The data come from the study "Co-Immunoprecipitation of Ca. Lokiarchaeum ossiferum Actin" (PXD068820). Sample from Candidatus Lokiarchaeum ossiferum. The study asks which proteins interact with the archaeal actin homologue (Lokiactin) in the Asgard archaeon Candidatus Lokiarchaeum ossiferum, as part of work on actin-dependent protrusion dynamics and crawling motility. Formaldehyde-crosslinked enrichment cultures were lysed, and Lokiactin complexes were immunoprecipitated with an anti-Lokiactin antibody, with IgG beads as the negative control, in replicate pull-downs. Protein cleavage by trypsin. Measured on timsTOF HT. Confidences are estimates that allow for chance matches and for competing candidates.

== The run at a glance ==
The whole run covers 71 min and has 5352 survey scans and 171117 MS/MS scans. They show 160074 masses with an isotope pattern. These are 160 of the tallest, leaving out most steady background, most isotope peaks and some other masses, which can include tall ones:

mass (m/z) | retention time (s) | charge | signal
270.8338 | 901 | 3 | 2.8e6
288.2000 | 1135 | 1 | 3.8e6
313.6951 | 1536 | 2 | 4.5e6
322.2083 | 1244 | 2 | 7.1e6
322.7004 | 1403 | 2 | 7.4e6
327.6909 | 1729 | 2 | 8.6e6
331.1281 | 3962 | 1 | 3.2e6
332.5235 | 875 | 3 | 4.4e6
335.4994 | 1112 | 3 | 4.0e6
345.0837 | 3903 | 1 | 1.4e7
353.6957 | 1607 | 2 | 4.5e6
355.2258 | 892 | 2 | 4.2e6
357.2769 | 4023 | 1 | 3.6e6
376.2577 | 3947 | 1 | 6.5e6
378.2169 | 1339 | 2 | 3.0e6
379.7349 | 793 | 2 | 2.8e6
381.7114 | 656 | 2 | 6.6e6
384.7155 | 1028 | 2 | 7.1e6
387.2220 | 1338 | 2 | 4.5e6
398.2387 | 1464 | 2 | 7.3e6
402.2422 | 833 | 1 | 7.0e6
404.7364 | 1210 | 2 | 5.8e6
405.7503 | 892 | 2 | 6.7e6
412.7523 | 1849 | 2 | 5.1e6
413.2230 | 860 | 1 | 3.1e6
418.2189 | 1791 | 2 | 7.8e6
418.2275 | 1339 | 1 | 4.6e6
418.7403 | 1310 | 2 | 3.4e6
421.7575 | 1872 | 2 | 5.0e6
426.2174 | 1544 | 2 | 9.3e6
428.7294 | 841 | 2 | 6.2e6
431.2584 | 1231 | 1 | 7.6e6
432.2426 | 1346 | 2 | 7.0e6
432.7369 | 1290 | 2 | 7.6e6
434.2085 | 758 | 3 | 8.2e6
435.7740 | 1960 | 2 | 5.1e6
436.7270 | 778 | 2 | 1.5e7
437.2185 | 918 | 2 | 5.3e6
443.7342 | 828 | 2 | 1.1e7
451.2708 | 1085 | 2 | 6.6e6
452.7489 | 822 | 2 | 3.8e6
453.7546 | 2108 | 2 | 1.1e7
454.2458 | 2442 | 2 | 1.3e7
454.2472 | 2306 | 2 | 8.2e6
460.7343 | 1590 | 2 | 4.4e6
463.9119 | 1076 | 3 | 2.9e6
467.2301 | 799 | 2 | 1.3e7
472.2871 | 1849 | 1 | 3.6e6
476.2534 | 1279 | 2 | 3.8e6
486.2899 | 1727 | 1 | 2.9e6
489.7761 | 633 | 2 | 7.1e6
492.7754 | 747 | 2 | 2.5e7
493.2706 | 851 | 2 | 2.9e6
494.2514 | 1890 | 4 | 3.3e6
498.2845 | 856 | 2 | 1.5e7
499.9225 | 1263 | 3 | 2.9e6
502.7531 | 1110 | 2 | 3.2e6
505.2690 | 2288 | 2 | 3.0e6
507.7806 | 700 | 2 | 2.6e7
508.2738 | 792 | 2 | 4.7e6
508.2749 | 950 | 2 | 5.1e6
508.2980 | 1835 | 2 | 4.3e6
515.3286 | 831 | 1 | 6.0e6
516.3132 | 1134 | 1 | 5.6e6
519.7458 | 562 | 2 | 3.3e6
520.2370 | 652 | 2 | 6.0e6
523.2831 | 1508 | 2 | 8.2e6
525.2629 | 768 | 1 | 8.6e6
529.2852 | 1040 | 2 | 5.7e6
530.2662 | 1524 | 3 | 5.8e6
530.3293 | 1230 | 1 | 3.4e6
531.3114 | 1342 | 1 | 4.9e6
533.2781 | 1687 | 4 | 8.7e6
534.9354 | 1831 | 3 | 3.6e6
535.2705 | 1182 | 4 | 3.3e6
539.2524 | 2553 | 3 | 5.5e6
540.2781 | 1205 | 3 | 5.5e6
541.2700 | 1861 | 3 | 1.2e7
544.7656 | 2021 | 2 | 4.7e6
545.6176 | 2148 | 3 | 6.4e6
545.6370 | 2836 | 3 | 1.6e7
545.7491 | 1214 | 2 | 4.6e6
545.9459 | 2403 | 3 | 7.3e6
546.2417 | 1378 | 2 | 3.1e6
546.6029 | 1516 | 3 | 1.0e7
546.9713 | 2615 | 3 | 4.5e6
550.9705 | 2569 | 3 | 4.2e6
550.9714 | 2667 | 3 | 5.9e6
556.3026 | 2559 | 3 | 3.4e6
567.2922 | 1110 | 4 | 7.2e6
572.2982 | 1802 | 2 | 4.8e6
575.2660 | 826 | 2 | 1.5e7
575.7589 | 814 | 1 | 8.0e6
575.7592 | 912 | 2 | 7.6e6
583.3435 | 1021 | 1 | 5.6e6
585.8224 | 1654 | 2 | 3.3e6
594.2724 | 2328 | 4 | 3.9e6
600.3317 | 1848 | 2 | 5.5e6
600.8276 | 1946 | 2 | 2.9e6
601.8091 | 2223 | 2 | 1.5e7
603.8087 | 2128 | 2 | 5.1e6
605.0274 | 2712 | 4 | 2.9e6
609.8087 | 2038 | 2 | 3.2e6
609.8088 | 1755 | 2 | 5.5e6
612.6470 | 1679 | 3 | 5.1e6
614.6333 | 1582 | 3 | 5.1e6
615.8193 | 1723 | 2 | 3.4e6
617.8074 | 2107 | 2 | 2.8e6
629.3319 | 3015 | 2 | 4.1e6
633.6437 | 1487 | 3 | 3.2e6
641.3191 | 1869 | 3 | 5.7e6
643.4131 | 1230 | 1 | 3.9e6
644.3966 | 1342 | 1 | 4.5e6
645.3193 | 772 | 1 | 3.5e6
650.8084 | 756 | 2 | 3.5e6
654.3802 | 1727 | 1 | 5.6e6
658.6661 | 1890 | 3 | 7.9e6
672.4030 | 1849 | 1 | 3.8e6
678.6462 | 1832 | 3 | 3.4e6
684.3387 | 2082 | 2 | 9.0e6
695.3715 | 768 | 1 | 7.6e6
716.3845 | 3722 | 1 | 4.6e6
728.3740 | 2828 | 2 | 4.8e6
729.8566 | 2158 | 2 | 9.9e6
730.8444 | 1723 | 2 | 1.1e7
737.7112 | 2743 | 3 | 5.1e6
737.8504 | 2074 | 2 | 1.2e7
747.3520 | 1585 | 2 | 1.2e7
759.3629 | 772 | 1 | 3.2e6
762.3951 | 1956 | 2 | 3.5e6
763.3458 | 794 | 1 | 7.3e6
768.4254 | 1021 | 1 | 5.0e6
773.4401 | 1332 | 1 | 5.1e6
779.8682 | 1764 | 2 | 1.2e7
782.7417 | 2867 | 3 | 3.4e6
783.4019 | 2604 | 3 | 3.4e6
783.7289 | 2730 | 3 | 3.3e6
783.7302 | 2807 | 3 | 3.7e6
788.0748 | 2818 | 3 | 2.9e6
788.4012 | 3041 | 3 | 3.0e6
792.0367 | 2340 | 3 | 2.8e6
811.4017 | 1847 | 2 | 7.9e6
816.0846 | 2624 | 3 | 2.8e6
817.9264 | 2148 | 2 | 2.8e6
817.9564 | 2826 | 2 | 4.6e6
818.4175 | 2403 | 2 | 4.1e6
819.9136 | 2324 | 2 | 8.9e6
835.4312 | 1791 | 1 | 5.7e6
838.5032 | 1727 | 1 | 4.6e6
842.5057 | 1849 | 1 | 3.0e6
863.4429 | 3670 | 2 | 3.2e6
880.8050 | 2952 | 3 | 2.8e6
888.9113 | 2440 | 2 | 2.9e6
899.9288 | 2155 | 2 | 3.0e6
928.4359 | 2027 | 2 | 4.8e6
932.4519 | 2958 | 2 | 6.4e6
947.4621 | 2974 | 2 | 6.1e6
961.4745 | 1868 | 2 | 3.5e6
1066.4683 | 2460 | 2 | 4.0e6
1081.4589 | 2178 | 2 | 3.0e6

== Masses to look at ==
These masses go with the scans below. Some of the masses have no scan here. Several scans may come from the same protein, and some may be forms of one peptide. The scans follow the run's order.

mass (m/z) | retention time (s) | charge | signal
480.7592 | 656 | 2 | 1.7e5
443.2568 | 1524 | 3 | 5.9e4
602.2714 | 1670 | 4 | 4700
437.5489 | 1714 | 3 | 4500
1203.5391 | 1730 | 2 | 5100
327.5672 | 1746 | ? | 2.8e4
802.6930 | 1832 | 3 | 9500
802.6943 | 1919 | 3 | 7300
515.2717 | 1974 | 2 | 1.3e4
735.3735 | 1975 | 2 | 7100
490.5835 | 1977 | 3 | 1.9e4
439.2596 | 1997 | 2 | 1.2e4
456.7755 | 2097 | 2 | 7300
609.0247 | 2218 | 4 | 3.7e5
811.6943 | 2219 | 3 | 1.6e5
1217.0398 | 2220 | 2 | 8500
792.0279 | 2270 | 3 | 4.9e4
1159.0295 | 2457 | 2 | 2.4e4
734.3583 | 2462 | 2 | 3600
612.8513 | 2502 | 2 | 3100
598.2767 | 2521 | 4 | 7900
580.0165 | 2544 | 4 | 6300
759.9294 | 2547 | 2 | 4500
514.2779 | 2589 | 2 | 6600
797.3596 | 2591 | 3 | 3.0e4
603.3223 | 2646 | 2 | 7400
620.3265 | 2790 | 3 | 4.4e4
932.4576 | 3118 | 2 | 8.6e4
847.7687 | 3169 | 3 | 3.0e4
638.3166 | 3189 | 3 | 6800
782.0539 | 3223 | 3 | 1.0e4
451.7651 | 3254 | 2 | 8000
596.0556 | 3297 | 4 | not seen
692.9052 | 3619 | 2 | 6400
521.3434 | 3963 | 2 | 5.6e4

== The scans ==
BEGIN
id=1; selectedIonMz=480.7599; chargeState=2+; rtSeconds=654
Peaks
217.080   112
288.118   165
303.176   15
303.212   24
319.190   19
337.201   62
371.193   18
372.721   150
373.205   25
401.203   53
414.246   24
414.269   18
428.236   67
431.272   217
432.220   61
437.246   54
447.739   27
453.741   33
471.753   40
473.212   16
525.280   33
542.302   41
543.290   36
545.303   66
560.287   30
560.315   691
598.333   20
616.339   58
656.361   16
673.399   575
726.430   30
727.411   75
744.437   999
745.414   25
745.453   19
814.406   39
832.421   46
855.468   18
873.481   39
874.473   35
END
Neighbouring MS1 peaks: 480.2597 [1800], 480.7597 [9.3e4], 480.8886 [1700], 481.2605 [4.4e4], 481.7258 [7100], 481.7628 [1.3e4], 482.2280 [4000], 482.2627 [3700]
What it could be: {"ETGLEQKR": "95%"}
Source protein: ATP-cone domain-containing protein (NEF87_001764, A0ABY6HSN3)
What each peak is: y_4 560.315; y_5 673.399; y_3 431.272; b_3 288.118; y_5^2 337.201; b_4 401.203; y_4-18 542.302; parent-18^2 471.753; y_4-17 543.290; a_4 373.205; y_2 303.212; y_3-17 414.246; int. LEQ 371.193

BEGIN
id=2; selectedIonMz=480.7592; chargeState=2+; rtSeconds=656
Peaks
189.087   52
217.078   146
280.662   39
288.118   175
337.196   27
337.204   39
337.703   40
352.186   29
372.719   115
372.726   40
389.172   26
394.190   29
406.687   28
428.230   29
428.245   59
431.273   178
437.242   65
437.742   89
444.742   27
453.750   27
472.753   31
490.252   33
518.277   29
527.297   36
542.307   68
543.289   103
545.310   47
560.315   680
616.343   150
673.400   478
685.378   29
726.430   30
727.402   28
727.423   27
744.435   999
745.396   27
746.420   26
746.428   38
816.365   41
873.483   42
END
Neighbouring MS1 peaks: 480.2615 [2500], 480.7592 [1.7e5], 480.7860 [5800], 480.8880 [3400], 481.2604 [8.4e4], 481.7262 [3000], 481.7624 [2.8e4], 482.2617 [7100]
The same precursor as scan 1 and at about the same time. Recurring here: scan 1's b_3, y_3, y_4, y_5 and y_5^2.
What it could be: {"ETGLEQKR": "85%", "none of these": "15%"}
Source protein: ATP-cone domain-containing protein (NEF87_001764, A0ABY6HSN3)
What each peak is: y_4 560.315; y_5 673.400; y_3 431.273; b_3 288.118; y_4-17 543.289; y_4-18 542.307; y_4^2 280.662; y_5^2 337.204

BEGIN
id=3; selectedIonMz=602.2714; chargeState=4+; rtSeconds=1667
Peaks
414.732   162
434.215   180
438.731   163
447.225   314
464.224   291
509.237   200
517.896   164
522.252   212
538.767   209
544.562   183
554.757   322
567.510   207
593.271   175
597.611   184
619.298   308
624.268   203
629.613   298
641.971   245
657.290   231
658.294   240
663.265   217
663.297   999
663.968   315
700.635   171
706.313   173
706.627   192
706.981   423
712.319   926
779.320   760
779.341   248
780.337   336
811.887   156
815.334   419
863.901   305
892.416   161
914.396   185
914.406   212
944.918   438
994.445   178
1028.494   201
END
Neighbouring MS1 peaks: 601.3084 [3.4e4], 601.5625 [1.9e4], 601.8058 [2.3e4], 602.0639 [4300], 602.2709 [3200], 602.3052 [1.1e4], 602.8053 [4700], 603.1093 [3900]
What it could be: no reliable match

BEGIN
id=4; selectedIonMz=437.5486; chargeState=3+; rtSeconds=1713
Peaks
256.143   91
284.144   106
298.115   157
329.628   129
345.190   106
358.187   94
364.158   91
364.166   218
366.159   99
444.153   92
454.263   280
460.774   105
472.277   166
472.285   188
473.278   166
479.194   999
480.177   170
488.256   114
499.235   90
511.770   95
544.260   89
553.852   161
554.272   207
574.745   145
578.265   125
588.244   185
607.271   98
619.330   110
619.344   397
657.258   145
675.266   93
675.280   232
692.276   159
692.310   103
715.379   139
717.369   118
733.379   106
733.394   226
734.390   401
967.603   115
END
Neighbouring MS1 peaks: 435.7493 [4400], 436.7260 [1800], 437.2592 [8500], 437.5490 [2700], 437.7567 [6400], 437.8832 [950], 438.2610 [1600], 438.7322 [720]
What it could be: {"KLETFNVDGC[+57.0215]K": "99%"}
Source protein: Disease resistance R13L4/SHOC-2-like LRR domain-containing protein (NEF87_000631, A0ABY6HLR4)
What each peak is: y_4 479.194; b_5 619.344; b_4-18 454.263; y_6-17 675.280; b_6 733.394; y_3 364.166; b_4 472.277; b_6-18 715.379; y_5 578.265; y_6 692.310; b_6-18^2 358.187

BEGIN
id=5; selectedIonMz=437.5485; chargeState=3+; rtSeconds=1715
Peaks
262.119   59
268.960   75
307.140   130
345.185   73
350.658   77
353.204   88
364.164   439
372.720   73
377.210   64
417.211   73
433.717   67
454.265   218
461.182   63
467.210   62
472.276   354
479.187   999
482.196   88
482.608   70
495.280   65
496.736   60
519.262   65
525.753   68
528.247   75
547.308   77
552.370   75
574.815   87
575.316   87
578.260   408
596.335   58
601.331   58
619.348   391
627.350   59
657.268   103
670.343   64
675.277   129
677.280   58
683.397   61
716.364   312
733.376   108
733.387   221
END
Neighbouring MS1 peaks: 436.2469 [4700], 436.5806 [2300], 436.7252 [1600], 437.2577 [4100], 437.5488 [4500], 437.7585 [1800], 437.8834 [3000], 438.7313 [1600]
The same precursor as scan 4 and at about the same time. Recurring here: that scan's b_4, b_5, b_6, y_3, y_4 and y_5.
What it could be: {"KLETFNVDGC[+57.0215]K": "99%"}
Source protein: Disease resistance R13L4/SHOC-2-like LRR domain-containing protein (NEF87_000631, A0ABY6HLR4)
What each peak is: y_4 479.187; y_3 364.164; y_5 578.260; b_5 619.348; b_4 472.276; b_6-17 716.364; b_6 733.387; b_4-18 454.265; y_2 307.140; y_6-17 675.277; y_4-18 461.182; int. FN 262.119; b_5-18 601.331

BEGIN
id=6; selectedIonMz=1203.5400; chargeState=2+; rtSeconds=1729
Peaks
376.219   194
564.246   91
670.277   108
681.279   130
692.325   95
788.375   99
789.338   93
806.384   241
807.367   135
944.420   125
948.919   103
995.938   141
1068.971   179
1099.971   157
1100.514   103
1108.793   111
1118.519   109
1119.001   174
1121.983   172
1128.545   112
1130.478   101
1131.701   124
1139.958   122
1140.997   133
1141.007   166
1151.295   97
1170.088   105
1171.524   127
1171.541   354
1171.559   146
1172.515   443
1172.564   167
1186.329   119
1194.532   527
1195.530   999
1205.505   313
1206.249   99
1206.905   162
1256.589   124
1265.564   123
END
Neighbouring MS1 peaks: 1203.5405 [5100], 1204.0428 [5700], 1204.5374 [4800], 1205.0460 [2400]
What it could be: {"GDVFTC[+57.0215]SVM[+15.9949]HEALHNH[+15.9949]YTQK": "35%", "none of these": "65%"}
What each peak is: parent-18^2 1194.532; y_6 806.384; y_3 376.219; b_19-17^2 1121.983; parent-64^2 1171.524; y_10 1256.589; b_19^2 1130.478; y_6-18 788.375; y_5 692.325; y_6-17 789.338

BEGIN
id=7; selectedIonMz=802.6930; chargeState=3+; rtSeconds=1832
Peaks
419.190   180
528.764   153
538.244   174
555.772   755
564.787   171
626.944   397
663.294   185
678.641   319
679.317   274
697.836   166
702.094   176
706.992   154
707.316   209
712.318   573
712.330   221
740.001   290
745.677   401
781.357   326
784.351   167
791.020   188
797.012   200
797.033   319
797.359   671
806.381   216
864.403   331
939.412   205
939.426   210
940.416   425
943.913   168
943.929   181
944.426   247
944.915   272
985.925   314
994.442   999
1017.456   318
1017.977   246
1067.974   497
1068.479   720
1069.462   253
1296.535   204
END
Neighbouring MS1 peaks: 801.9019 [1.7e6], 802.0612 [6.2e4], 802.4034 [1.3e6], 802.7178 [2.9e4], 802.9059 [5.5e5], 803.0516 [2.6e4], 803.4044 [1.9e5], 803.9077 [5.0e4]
What it could be: {"GDVFTC[+57.0215]SVM[+15.9949]HEALHNH[+15.9949]YTQK": "30%", "none of these": "70%"}
What each peak is: y_16^2 994.442; y_9-17^2 555.772; y_17^2 13C 1068.479; y_17^3 712.318; y_17^2 1067.974; parent-64^3 781.357; y_16-17^2 985.925; y_6 806.381; parent-17^3 797.012; b_4 419.190; y_15^2 943.913; y_8^2 528.764

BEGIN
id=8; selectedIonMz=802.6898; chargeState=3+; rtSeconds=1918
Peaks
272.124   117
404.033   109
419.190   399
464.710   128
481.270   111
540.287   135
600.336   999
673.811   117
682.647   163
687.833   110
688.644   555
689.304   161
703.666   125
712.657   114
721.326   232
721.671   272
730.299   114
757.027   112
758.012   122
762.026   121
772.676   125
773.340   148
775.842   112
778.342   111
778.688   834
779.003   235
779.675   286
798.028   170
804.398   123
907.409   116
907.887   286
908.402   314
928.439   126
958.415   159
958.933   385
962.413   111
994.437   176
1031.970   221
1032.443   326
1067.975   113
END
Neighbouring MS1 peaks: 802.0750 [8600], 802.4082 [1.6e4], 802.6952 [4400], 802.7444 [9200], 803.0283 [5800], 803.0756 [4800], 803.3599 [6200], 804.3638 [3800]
What it could be: unknown

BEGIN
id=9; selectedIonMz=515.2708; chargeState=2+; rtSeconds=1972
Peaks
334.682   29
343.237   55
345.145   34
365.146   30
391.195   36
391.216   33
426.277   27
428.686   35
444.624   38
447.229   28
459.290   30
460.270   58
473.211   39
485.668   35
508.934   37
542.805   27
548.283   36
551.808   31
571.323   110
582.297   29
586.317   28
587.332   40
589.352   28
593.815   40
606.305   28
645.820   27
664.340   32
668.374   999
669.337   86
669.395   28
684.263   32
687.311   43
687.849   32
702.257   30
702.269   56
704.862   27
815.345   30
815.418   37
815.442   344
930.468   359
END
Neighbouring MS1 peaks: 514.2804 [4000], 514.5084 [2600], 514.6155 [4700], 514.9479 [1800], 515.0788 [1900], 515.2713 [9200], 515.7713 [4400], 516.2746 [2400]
What it could be: {"VDFPNNPVK": "99%"}
Source protein: Bifunctional NAD(P)H-hydrate repair enzyme (nnrE, A0ABY6HX01)
What each peak is: y_6 668.374; y_8 930.468; y_7 815.442; y_5 571.323; y_3 343.237; b_6 687.311

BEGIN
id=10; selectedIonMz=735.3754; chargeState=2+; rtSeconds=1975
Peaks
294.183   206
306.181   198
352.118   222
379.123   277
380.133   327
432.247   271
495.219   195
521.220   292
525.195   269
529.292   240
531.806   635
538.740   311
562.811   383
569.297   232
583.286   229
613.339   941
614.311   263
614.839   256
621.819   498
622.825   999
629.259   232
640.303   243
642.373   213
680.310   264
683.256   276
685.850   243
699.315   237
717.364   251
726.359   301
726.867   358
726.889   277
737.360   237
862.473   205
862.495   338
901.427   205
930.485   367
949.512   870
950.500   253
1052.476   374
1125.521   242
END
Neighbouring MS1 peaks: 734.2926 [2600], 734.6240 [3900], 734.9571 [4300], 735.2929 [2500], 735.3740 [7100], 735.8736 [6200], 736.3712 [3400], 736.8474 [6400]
What it could be: {"DEYLSHGIHIGTK": "99%"}
Source protein: Small ribosomal subunit protein uS2 (rps2, A0ABY6I038)
What each peak is: y_11^2 613.339; y_9 949.512; y_10^2 531.806; b_9 1052.476; parent-17^2 726.867; y_8 862.495; parent-18^2 726.359; b_4 521.220; b_10^2 583.286

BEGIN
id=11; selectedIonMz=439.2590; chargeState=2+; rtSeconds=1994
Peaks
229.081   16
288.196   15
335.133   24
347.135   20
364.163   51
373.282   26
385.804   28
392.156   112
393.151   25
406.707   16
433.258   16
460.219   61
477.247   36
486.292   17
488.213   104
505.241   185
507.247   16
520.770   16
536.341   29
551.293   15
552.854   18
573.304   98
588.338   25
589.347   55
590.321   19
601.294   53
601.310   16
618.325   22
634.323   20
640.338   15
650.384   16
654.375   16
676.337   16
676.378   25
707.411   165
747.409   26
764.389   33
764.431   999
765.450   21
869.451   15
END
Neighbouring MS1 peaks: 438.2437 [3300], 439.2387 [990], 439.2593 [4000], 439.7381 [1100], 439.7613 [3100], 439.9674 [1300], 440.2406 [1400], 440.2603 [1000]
What it could be: {"IGGNYLIK": "95%"}
Source protein: Bifunctional NAD(P)H-hydrate repair enzyme (nnrE, A0ABY6HX01)
What each peak is: y_7 764.431; b_5 505.241; y_6 707.411; int. GGNY 392.156; b_5-17 488.213; b_6-17 601.294; a_5 477.247; y_4 536.341; y_3 373.282; y_7-17 747.409; int. GNY 335.133; b_6 618.325; y_5 650.384

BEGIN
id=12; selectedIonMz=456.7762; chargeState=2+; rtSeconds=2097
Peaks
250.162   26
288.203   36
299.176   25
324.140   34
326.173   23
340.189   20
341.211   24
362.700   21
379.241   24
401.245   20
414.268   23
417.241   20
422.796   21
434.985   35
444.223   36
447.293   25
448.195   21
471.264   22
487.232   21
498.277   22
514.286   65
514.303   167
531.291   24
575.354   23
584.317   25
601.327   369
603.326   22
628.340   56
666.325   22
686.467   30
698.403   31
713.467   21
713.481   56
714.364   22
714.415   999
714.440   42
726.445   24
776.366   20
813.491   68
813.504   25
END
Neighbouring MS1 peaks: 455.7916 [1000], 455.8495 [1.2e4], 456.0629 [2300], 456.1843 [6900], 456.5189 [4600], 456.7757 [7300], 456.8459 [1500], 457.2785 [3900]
What it could be: {"VVLSPELR": "99%"}
Source protein: Quinolinate synthase (NEF87_000739, A0ABY6HLR3)
What each peak is: y_6 714.415; y_5 601.327; y_4 514.303; y_7 813.491; y_2 288.203; int. PEL 340.189; y_3 417.241

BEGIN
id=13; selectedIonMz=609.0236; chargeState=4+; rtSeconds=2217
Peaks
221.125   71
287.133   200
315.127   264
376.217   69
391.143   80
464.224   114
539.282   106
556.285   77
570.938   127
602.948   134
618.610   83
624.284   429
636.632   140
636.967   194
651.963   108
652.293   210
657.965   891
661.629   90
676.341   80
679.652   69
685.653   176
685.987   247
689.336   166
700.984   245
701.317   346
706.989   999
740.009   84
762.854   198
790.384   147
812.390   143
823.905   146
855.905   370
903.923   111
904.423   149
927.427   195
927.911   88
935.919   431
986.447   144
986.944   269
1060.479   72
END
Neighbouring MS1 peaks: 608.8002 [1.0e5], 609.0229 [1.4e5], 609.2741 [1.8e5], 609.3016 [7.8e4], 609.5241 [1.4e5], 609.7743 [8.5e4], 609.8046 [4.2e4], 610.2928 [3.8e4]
What it could be: {"[+43.0058]-GDVFTC[+57.0215]SVM[+15.9949]HEALHNHYTQK": "65%", "none of these": "35%"}
What each peak is: y_17^3 706.989; y_16^3 657.965; y_15^2 935.919; y_15^3 624.284; y_14^2 855.905; y_16^2 13C 986.944; b_3 315.127; a_3 287.133; y_12^2 762.854; y_11^2 689.336; y_15-64^2 13C 904.423; y_6 790.384; y_14-64^2 823.905; y_16^2 986.447; y_13^2 812.390; y_14^3 570.938; y_7^2 464.224; y_15-64^2 903.923; y_4 539.282; y_18^3 740.009; y_5 676.341; y_9^2 556.285; y_3 376.217

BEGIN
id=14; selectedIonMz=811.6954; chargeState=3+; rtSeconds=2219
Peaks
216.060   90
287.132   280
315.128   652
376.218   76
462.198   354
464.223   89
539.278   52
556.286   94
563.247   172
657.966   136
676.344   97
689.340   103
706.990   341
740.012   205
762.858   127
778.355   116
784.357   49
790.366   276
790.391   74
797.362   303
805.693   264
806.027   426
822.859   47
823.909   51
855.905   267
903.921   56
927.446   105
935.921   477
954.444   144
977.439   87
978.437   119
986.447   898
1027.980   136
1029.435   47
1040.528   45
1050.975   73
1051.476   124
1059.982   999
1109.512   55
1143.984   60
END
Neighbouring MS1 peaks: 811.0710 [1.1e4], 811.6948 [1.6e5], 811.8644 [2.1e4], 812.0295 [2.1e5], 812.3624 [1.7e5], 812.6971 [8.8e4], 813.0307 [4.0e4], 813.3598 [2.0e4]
What it could be: {"[+43.0058]-GDVFTC[+57.0215]SVM[+15.9949]HEALHNHYTQK": "85%", "none of these": "15%"}
What each peak is: y_17^2 1059.982; y_16^2 986.447; b_3 315.128; y_15^2 935.921; parent-17^3 806.027; b_4 462.198; y_17^3 706.990; a_3 287.132; parent-64^3 790.366; y_14^2 855.905; parent-18^3 805.693; y_18^3 740.012; b_5 563.247; y_16-64^2 954.444; y_17-64^2 1027.980; y_12^2 762.858; y_17-17^2 1051.476; y_19^3 778.355; y_7 927.446; y_11^2 689.340; y_5 676.344; y_9^2 556.286; b_2 216.060; y_7^2 464.223; y_16-18^2 977.439; y_3 376.218; y_6 790.391; y_17-18^2 1050.975; b_19^2 1143.984; y_15-64^2 903.921; y_18^2 1109.512; y_4 539.278; y_14-64^2 823.909; b_17^2 1029.435; y_8 1040.528

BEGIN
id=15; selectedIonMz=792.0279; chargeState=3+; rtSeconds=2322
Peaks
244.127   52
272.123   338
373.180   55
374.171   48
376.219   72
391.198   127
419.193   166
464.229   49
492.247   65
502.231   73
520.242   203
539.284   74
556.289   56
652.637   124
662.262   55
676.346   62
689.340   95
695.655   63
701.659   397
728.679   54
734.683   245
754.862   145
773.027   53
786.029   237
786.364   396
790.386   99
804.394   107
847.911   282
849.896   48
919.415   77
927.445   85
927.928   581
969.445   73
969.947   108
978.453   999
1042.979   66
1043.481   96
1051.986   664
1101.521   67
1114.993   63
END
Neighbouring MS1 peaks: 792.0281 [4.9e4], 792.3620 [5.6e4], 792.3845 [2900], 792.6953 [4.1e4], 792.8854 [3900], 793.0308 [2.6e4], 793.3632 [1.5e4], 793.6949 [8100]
Compared with scan 14, the neutral mass is about 59.00 Da lighter. Recurring here: that scan's y_3, y_4, y_5, y_6, y_7, y_7^2, y_9^2 and y_11^2.
What it could be: {"GDVFTC[+57.0215]SVMHEALHNHYTQK": "99%"}
What each peak is: y_16^2 978.453; y_17^2 1051.986; y_15^2 927.928; y_17^3 701.659; parent-17^3 786.364; b_3 272.123; y_14^2 847.911; y_18^3 734.683; parent-18^3 786.029; b_5 520.242; b_4 419.193; y_12^2 754.862; a_4 391.198; y_16-17^2 969.947; y_13^2 804.394; y_6 790.386; y_17-17^2 1043.481; y_11^2 689.340; y_7 927.445; y_15-17^2 919.415; y_4 539.284; y_16-18^2 969.445; b_5-18 502.231; y_3 376.219; y_18^2 1101.521; y_17-18^2 1042.979; a_5 492.247; y_5 676.346; y_9^2 556.289; b_6-18 662.262; y_19^3 773.027; a_3 244.127; y_7^2 464.229

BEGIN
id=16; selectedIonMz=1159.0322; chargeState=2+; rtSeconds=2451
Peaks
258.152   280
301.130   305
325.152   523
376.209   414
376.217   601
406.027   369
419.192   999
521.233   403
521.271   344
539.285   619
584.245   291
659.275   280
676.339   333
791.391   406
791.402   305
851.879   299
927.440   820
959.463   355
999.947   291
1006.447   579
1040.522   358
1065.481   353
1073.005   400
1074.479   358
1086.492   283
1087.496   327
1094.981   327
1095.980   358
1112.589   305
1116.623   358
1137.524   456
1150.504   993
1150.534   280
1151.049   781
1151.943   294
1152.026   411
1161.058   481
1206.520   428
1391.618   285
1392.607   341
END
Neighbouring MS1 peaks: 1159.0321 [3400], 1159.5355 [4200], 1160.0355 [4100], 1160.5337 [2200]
Compared with scan 15, this peptide measures about 57.01 Da lighter. Shared peaks include scan 15's b_4, y_3, y_4, y_5 and y_7. Moved by the same mass, divided by the ion's charge: scan 15's y_18^2 to 1073.005.
What it could be: {"GDVFTCSVMHEALHNHYTQK": "85%", "none of these": "15%"}
What each peak is: b_4 419.192; parent-17^2 1150.504; y_7 927.440; y_4 539.285; y_3 376.217; y_18^2 1073.005; y_8 1040.522; y_4-18 521.271; y_5 676.339

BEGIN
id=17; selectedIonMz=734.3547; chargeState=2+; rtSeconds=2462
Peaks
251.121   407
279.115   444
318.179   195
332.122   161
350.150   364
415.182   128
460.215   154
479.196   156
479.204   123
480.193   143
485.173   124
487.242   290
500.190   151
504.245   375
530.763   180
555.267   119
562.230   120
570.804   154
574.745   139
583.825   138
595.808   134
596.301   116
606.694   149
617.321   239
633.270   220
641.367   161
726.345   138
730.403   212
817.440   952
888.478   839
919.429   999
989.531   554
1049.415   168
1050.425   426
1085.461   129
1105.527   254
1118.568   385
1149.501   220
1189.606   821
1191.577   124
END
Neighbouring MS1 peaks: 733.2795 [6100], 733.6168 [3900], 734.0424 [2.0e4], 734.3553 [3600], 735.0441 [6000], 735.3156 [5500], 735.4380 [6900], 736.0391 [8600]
What it could be: {"FMAETASILNQDK": "99%"}
Source protein: Quinolinate synthase (NEF87_000739, A0ABY6HLR3)
What each peak is: y_7 817.440; y_8 888.478; y_11 1189.606; y_9 989.531; b_2 279.115; a_2 251.121; y_10 1118.568; y_4 504.245; b_3 350.150; y_5 617.321; b_6-18 633.270; y_6 730.403; b_4 479.196; b_5-18 562.230

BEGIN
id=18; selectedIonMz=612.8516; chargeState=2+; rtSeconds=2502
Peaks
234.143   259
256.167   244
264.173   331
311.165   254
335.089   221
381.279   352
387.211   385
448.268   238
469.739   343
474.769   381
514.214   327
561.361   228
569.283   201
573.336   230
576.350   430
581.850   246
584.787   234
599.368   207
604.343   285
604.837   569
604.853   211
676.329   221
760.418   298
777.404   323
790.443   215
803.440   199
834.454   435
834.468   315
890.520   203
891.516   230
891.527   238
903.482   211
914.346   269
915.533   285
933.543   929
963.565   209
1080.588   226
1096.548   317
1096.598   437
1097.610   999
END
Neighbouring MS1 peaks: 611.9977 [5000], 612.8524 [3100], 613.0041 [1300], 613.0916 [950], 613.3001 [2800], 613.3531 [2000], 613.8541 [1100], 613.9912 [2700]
What it could be: {"KYVSWLLTSK": "99%"}
Source protein: Bifunctional NAD(P)H-hydrate repair enzyme (nnrE, A0ABY6HX01)
What each peak is: y_8 933.543; y_9 1096.598; a_2 264.173; y_7 834.468; b_6-17 760.418; parent-17^2 604.343; y_8-18 915.533; y_2 234.143; y_4 448.268; b_7 13C 891.516; y_5 561.361; b_7 890.520

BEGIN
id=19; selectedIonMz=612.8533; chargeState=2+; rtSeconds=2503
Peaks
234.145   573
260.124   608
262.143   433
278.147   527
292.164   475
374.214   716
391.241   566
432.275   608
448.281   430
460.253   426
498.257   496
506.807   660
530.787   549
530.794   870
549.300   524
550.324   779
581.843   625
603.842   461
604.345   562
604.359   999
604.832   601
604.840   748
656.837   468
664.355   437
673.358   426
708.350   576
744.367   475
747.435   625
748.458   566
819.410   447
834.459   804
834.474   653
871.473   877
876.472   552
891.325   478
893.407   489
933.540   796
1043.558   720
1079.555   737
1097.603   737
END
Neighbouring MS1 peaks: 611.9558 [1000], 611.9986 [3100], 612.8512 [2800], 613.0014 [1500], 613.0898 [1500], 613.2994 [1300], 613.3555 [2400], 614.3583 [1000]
Same precursor as scan 18 and at about the same time. The peaks in common include that scan's y_2, y_7 and y_8.
What it could be: {"KYVSWLLTSK": "99%"}
Source protein: Bifunctional NAD(P)H-hydrate repair enzyme (nnrE, A0ABY6HX01)
What each peak is: b_9-18^2 530.794; y_8 933.540; b_3-17 374.214; y_7 834.474; y_6 747.435; y_2 234.145; b_3 391.241; parent-17^2 604.345; b_2 292.164; parent-18^2 603.842; b_5 664.355; y_4 448.281; b_4-18 460.253

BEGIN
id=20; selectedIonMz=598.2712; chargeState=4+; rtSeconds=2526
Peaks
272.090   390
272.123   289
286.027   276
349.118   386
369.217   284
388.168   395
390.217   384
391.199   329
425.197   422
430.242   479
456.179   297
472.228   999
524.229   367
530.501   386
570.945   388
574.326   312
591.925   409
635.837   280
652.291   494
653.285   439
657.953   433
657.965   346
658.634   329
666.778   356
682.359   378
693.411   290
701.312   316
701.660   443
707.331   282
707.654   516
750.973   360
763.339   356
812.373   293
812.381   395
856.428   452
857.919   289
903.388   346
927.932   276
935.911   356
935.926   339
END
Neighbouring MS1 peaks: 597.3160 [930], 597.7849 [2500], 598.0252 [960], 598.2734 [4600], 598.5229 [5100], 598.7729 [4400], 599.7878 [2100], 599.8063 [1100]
What it could be: {"GDVFTC[+57.0215]SVM[+15.9949]HEALHNHYTQK": "10%", "GDVFTC[+57.0215]SVMHEALHNH[+15.9949]YTQK": "10%", "GDVFTC[+57.0215]SVMHEALH[+15.9949]NHYTQK": "10%", "none of these": "70%"}
Too few site-determining ions to place the modification firmly.
What each peak is, taking the likeliest candidate: y_13^2 812.381; y_14^3 570.945; b_12-18^2 666.778; y_16^3 657.965; y_15^2 935.926; b_3 272.123

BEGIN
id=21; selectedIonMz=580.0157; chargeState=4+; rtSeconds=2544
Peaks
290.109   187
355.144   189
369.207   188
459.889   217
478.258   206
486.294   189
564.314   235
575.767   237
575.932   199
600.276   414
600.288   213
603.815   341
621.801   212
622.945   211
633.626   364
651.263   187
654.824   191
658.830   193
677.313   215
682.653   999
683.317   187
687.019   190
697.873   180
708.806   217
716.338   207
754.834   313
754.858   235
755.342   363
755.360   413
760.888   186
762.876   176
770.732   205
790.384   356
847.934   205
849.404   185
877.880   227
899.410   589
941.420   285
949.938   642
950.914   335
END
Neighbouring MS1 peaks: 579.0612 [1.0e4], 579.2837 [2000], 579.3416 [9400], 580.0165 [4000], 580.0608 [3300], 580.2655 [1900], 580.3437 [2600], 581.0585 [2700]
Relative to scan 15, the neutral mass is about 57.03 Da lighter. Shared peaks include that scan's y_6 and y_12^2. Shifted by that mass, divided by the ion's charge: that scan's y_15^2 to 899.410, y_16^2 to 949.938, y_17^3 to 682.653.
What it could be: {"GDVFTCSVMHEALHNHYTQK": "75%", "none of these": "25%"}
What each peak is: y_17^3 682.653; y_16^2 949.938; y_15^2 899.410; y_12^2 13C 755.360; y_16^3 633.626; b_14-18^2 755.342; y_6 790.384; y_16-17^2 941.420; parent-17^4 575.767; y_12^2 754.858; y_11^3 459.889

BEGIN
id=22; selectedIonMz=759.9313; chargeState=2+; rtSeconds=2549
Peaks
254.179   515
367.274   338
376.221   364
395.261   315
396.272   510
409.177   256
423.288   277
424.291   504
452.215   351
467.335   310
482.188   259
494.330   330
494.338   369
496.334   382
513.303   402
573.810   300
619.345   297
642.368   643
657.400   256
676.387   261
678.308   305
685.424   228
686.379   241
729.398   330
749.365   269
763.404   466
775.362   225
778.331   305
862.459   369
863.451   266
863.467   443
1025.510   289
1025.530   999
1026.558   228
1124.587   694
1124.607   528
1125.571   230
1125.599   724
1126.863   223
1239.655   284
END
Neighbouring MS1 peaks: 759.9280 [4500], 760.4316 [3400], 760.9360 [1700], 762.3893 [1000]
What it could be: {"APLIVYVNTTAQTK": "90%"}
Source protein: Quinolinate synthase (NEF87_000739, A0ABY6HLR3)
What each peak is: y_9 1025.530; y_10 13C 1125.599; y_10 1124.587; y_7 763.404; y_8 862.459; y_3 376.221; a_4 367.274; b_5 494.330; b_4 395.261; y_11^2 619.345; b_6 657.400

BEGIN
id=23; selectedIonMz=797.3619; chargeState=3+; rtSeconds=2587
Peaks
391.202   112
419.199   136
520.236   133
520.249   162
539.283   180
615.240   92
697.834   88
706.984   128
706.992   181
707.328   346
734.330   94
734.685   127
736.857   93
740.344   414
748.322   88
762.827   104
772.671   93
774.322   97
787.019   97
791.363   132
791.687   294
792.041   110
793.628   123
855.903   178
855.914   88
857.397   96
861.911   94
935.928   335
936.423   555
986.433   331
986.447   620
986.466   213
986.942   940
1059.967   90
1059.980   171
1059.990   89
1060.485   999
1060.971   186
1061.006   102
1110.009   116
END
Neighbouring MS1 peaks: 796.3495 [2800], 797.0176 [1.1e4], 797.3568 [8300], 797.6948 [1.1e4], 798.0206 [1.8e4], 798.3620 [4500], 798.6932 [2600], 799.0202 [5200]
What it could be: {"GDVFTC[+57.0215]SVM[+15.9949]HEALHNHYTQK": "30%", "none of these": "70%"}
What each peak is: y_16^2 13C 986.942; y_16^2 986.447; y_15^2 13C 936.423; y_17^3 13C 707.328; y_15^2 935.928; parent-17^3 791.687; y_17^3 706.992; y_4 539.283; y_14^2 855.903; y_17^2 1059.980; b_4 419.199; b_5 520.236; parent-18^3 791.363

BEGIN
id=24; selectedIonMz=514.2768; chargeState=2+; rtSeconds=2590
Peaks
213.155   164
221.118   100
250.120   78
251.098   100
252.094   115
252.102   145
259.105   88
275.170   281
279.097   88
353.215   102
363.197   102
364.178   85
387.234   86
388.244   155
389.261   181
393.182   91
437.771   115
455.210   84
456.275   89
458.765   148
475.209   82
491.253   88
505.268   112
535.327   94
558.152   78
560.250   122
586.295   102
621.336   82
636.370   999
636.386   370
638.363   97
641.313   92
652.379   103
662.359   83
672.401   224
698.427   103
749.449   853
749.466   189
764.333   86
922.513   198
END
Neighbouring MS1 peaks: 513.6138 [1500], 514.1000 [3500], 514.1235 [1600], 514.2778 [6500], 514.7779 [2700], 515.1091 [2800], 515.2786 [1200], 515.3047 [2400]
What it could be: {"DYITFIQK": "90%"}
Source protein: Aminopeptidase (NEF87_003171, A0ABY6HTP2)
What each peak is: y_5 636.370; y_6 749.449; y_2 275.170; parent-18^2 505.268; a_2 251.098; y_4 535.327; b_2 279.097

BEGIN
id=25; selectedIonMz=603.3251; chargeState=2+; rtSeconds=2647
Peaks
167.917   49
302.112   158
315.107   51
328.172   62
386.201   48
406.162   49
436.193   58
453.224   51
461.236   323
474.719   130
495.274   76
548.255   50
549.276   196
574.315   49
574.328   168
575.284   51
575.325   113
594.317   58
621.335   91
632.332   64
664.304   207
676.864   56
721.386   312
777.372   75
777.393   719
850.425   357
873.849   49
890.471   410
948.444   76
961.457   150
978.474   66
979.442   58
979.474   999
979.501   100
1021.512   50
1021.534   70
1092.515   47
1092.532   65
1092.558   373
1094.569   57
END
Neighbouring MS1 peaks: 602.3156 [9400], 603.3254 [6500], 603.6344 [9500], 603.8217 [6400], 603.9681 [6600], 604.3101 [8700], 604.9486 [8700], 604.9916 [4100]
What it could be: {"ILEEFLGQEK": "99%"}
Source protein: Aminopeptidase (NEF87_003171, A0ABY6HTP2)
What each peak is: y_8 979.474; y_9 1092.558; y_7 850.425; y_4 461.236; y_6 721.386; y_8-18 961.457; b_5 632.332; parent-18^2 594.317; int. EEF 406.162; y_5 574.315; y_3-18 386.201

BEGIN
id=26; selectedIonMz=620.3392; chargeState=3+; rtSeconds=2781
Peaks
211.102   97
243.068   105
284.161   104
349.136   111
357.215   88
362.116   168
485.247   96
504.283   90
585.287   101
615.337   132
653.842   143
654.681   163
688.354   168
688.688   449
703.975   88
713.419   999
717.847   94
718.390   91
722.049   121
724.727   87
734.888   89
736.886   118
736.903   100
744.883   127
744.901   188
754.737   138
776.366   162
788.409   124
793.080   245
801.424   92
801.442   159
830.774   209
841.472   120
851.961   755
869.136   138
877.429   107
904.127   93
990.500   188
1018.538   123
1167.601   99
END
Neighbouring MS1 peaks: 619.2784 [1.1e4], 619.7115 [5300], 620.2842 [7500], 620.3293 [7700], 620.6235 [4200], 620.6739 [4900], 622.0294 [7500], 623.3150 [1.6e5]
What it could be: {"GVTILAHYYQPLEVQK": "90%"}
Source protein: Quinolinate synthase (NEF87_000739, A0ABY6HLR3)
What each peak is: y_6 713.419; y_14^2 851.961; y_12^2 744.901; y_11^2 688.354; y_13^2 801.442; b_9 1018.538; y_7 841.472; y_9 1167.601; int. LAHY 485.247; b_13-17^2 734.888; y_6^2 357.215

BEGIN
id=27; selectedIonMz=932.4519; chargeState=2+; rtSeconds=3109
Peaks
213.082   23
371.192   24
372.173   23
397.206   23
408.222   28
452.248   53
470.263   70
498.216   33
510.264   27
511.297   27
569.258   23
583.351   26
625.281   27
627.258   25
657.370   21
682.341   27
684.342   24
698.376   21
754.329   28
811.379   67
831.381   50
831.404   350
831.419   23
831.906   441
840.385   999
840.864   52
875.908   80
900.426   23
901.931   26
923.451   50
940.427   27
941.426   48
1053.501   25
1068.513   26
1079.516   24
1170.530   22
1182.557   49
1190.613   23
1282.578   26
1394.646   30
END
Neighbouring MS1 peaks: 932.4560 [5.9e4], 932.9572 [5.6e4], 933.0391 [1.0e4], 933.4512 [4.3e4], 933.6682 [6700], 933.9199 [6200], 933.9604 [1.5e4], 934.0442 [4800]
What it could be: {"IAPDGDIELSVEDFESK": "99%"}
Source protein: Small ribosomal subunit protein uS2 (rps2, A0ABY6I038)
What each peak is: y_15^2 840.385; y_16^2 875.908; b_8 811.379; parent-18^2 923.451; y_15-18^2 831.381; y_10 1182.557; y_6 754.329; y_4 510.264; y_8 940.427; y_5 625.281; b_7 682.341; int. PDGDIE 627.258; y_9 1053.501; b_6 569.258; b_4 397.206

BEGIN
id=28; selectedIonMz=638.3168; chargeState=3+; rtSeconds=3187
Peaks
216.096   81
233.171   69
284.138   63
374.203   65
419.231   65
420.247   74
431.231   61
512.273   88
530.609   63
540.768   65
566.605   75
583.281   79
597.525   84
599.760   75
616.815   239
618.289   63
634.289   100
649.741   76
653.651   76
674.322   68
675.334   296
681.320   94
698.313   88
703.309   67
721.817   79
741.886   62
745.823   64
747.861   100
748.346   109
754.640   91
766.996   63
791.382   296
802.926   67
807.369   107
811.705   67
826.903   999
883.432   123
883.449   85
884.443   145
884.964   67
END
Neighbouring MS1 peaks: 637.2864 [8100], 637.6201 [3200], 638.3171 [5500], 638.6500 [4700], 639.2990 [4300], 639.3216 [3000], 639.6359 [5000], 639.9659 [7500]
What it could be: {"FLASFDPDRIMVC[+57.0215]SVR": "90%"}
Source protein: Small ribosomal subunit protein uS2 (rps2, A0ABY6I038)
What each peak is: y_14^2 826.903; y_13^2 791.382; y_10^2 616.815; y_15^2 883.432; y_12^2 747.861; b_6 681.320; y_11^2 674.322; b_4 419.231

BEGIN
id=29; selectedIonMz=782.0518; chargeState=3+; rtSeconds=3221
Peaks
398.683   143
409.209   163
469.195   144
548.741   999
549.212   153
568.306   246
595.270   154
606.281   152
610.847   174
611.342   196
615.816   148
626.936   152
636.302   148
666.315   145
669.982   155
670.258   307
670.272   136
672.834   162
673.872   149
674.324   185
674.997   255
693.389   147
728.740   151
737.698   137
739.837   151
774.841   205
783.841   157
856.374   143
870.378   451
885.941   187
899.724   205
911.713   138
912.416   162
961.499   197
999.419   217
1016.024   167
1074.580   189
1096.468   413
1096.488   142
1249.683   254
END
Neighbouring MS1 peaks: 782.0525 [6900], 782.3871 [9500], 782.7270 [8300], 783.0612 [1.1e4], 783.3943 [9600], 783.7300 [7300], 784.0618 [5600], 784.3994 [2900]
What it could be: {"LTLHEVALEELPESIGDC[+57.0215]YR": "90%"}
Source protein: Disease resistance R13L4/SHOC-2-like LRR domain-containing protein (NEF87_000631, A0ABY6HLR4)
What each peak is: y_9^2 548.741; y_7 870.378; y_9 1096.468; y_5 670.258; b_10^2 568.306; y_8 999.419; b_6 693.389

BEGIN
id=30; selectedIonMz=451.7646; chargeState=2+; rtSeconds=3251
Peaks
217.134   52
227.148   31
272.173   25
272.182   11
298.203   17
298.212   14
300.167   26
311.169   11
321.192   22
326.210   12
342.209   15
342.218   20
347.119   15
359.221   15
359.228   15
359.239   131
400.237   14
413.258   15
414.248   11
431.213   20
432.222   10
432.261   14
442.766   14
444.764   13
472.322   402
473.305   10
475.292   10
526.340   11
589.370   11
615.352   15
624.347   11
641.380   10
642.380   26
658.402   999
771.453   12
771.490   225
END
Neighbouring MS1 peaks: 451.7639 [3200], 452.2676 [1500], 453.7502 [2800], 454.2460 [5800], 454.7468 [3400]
What it could be: {"MLWILAR": "98%"}
Source protein: Small ribosomal subunit protein uS2 (rps2, A0ABY6I038)
What each peak is: y_5 658.402; y_4 472.322; y_6 771.490; y_3 359.239; a_2 217.134; y_5-17^2 321.192; b_3 431.213; y_3-17 342.218; int. ILA 298.212; parent-18^2 442.766; int. LWIL 526.340; y_5-17 641.380

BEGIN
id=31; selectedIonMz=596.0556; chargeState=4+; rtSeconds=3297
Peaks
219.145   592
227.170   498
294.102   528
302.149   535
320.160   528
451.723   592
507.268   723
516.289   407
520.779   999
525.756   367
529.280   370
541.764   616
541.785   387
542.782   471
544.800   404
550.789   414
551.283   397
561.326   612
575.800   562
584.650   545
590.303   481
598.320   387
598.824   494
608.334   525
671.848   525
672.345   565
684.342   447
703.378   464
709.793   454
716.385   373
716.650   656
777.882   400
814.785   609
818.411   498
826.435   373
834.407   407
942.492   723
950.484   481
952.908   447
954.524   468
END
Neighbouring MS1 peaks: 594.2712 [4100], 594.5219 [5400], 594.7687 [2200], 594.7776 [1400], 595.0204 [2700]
What it could be: {"M[+15.9949]KPIHYNLSLEPDLTAFTFK": "90%"}
Source protein: Aminopeptidase (NEF87_003171, A0ABY6HTP2)
What each peak is: b_8^2 507.268; y_8 942.492; b_11^2 13C 672.345; y_10-18^2 575.800; int. TAF-18 302.149; int. TAF 320.160; b_11^2 671.848; b_10-18^2 13C 598.824; b_15^3 590.303; b_9^2 550.789; b_13^2 777.882; b_9-18^2 541.785; b_10-18^2 598.320

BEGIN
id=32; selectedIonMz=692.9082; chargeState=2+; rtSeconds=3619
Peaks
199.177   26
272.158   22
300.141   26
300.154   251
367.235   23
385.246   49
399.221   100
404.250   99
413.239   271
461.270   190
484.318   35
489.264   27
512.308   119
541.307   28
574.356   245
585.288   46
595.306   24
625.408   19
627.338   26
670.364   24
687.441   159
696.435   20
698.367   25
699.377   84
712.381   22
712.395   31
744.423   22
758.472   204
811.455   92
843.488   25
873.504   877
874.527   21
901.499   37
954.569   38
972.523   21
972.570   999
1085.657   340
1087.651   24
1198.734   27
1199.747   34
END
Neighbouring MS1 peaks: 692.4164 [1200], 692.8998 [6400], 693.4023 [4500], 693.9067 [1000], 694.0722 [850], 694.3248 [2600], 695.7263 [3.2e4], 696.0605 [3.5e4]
What it could be: {"ADIIVDALLGTGVK": "99%"}
Source protein: Bifunctional NAD(P)H-hydrate repair enzyme (nnrE, A0ABY6HX01)
What each peak is: y_10 972.570; y_9 873.504; y_11 1085.657; b_4 413.239; b_3 300.154; y_6 574.356; y_8 758.472; y_5 461.270; y_7 687.441; b_5 512.308; int. IVDA 399.221; y_4 404.250; b_8 811.455; a_4 385.246; y_10-18 954.569; y_12 13C 1199.747; y_12 1198.734; b_6 627.338; b_7 698.367; a_3 272.158

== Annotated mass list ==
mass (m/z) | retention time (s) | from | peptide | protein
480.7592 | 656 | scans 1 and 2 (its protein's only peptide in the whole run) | ETGLEQKR | ATP-cone domain-containing protein (A0ABY6HSN3) (rests on one peptide)
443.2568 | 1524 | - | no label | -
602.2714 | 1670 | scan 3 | no label | -
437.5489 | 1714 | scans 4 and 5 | KLETFNVDGC[+57.0215]K | Disease resistance R13L4/SHOC-2-like LRR domain-containing protein (A0ABY6HLR4)
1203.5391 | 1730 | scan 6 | GDVFTC[+57.0215]SVM[+15.9949]HEALHNH[+15.9949]YTQK (only a guess) | -
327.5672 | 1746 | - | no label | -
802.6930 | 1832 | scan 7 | GDVFTC[+57.0215]SVM[+15.9949]HEALHNH[+15.9949]YTQK (only a guess) | -
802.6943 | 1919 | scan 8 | no label | -
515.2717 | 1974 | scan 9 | VDFPNNPVK | nnrE
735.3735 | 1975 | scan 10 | DEYLSHGIHIGTK | rps2
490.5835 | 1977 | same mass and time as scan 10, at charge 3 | DEYLSHGIHIGTK | rps2
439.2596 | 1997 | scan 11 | IGGNYLIK | nnrE
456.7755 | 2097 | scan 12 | VVLSPELR | Quinolinate synthase (A0ABY6HLR3)
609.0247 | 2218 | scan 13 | [+43.0058]-GDVFTC[+57.0215]SVM[+15.9949]HEALHNHYTQK (uncertain) | -
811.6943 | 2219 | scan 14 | [+43.0058]-GDVFTC[+57.0215]SVM[+15.9949]HEALHNHYTQK | -
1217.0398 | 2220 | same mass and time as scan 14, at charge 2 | [+43.0058]-GDVFTC[+57.0215]SVM[+15.9949]HEALHNHYTQK | -
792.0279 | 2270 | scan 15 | GDVFTC[+57.0215]SVMHEALHNHYTQK | -
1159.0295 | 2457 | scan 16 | GDVFTCSVMHEALHNHYTQK | -
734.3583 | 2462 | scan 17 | FMAETASILNQDK | Quinolinate synthase (A0ABY6HLR3)
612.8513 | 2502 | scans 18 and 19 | KYVSWLLTSK | nnrE
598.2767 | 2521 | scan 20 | GDVFTC[+57.0215]SVM[+15.9949]HEALHNHYTQK (only a guess) | -
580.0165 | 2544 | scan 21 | GDVFTCSVMHEALHNHYTQK (uncertain) | -
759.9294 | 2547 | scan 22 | APLIVYVNTTAQTK | Quinolinate synthase (A0ABY6HLR3)
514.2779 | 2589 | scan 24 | DYITFIQK | Aminopeptidase (A0ABY6HTP2)
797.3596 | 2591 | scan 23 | GDVFTC[+57.0215]SVM[+15.9949]HEALHNHYTQK (only a guess) | -
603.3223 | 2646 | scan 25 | ILEEFLGQEK | Aminopeptidase (A0ABY6HTP2)
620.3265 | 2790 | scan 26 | GVTILAHYYQPLEVQK | Quinolinate synthase (A0ABY6HLR3)
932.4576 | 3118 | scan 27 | IAPDGDIELSVEDFESK | rps2
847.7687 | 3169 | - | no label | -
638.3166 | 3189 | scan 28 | FLASFDPDRIMVC[+57.0215]SVR | rps2
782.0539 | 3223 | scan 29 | LTLHEVALEELPESIGDC[+57.0215]YR | Disease resistance R13L4/SHOC-2-like LRR domain-containing protein (A0ABY6HLR4)
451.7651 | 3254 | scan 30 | MLWILAR | rps2
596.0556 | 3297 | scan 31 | M[+15.9949]KPIHYNLSLEPDLTAFTFK | Aminopeptidase (A0ABY6HTP2)
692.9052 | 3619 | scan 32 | ADIIVDALLGTGVK | nnrE
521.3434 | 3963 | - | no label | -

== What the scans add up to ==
- Scans 4, 5 and 29: 2 peptides of Disease resistance R13L4/SHOC-2-like LRR domain-containing protein (NEF87_000631, A0ABY6HLR4). These scans cover residues 225-244 and 317-327 of its 333 residues.
- Scans 9, 11, 18, 19 and 32: 4 peptides of Bifunctional NAD(P)H-hydrate repair enzyme (nnrE, A0ABY6HX01). These scans cover residues 2-10, 133-146, 341-350 and 417-424 of its 518 residues.
- Scans 10, 27, 28 and 30: 4 peptides of Small ribosomal subunit protein uS2 (rps2, A0ABY6I038). These scans cover residues 42-54, 90-105, 199-205 and 214-230 of its 252 residues.
- Scans 12, 17, 22 and 26: 4 peptides of Quinolinate synthase (NEF87_000739, A0ABY6HLR3). These scans cover residues 15-30, 61-81 and 105-118 of its 313 residues.
- Scans 24, 25 and 31: 3 peptides of Aminopeptidase (NEF87_003171, A0ABY6HTP2). These scans cover residues 1-20, 386-395 and 566-573 of its 827 residues.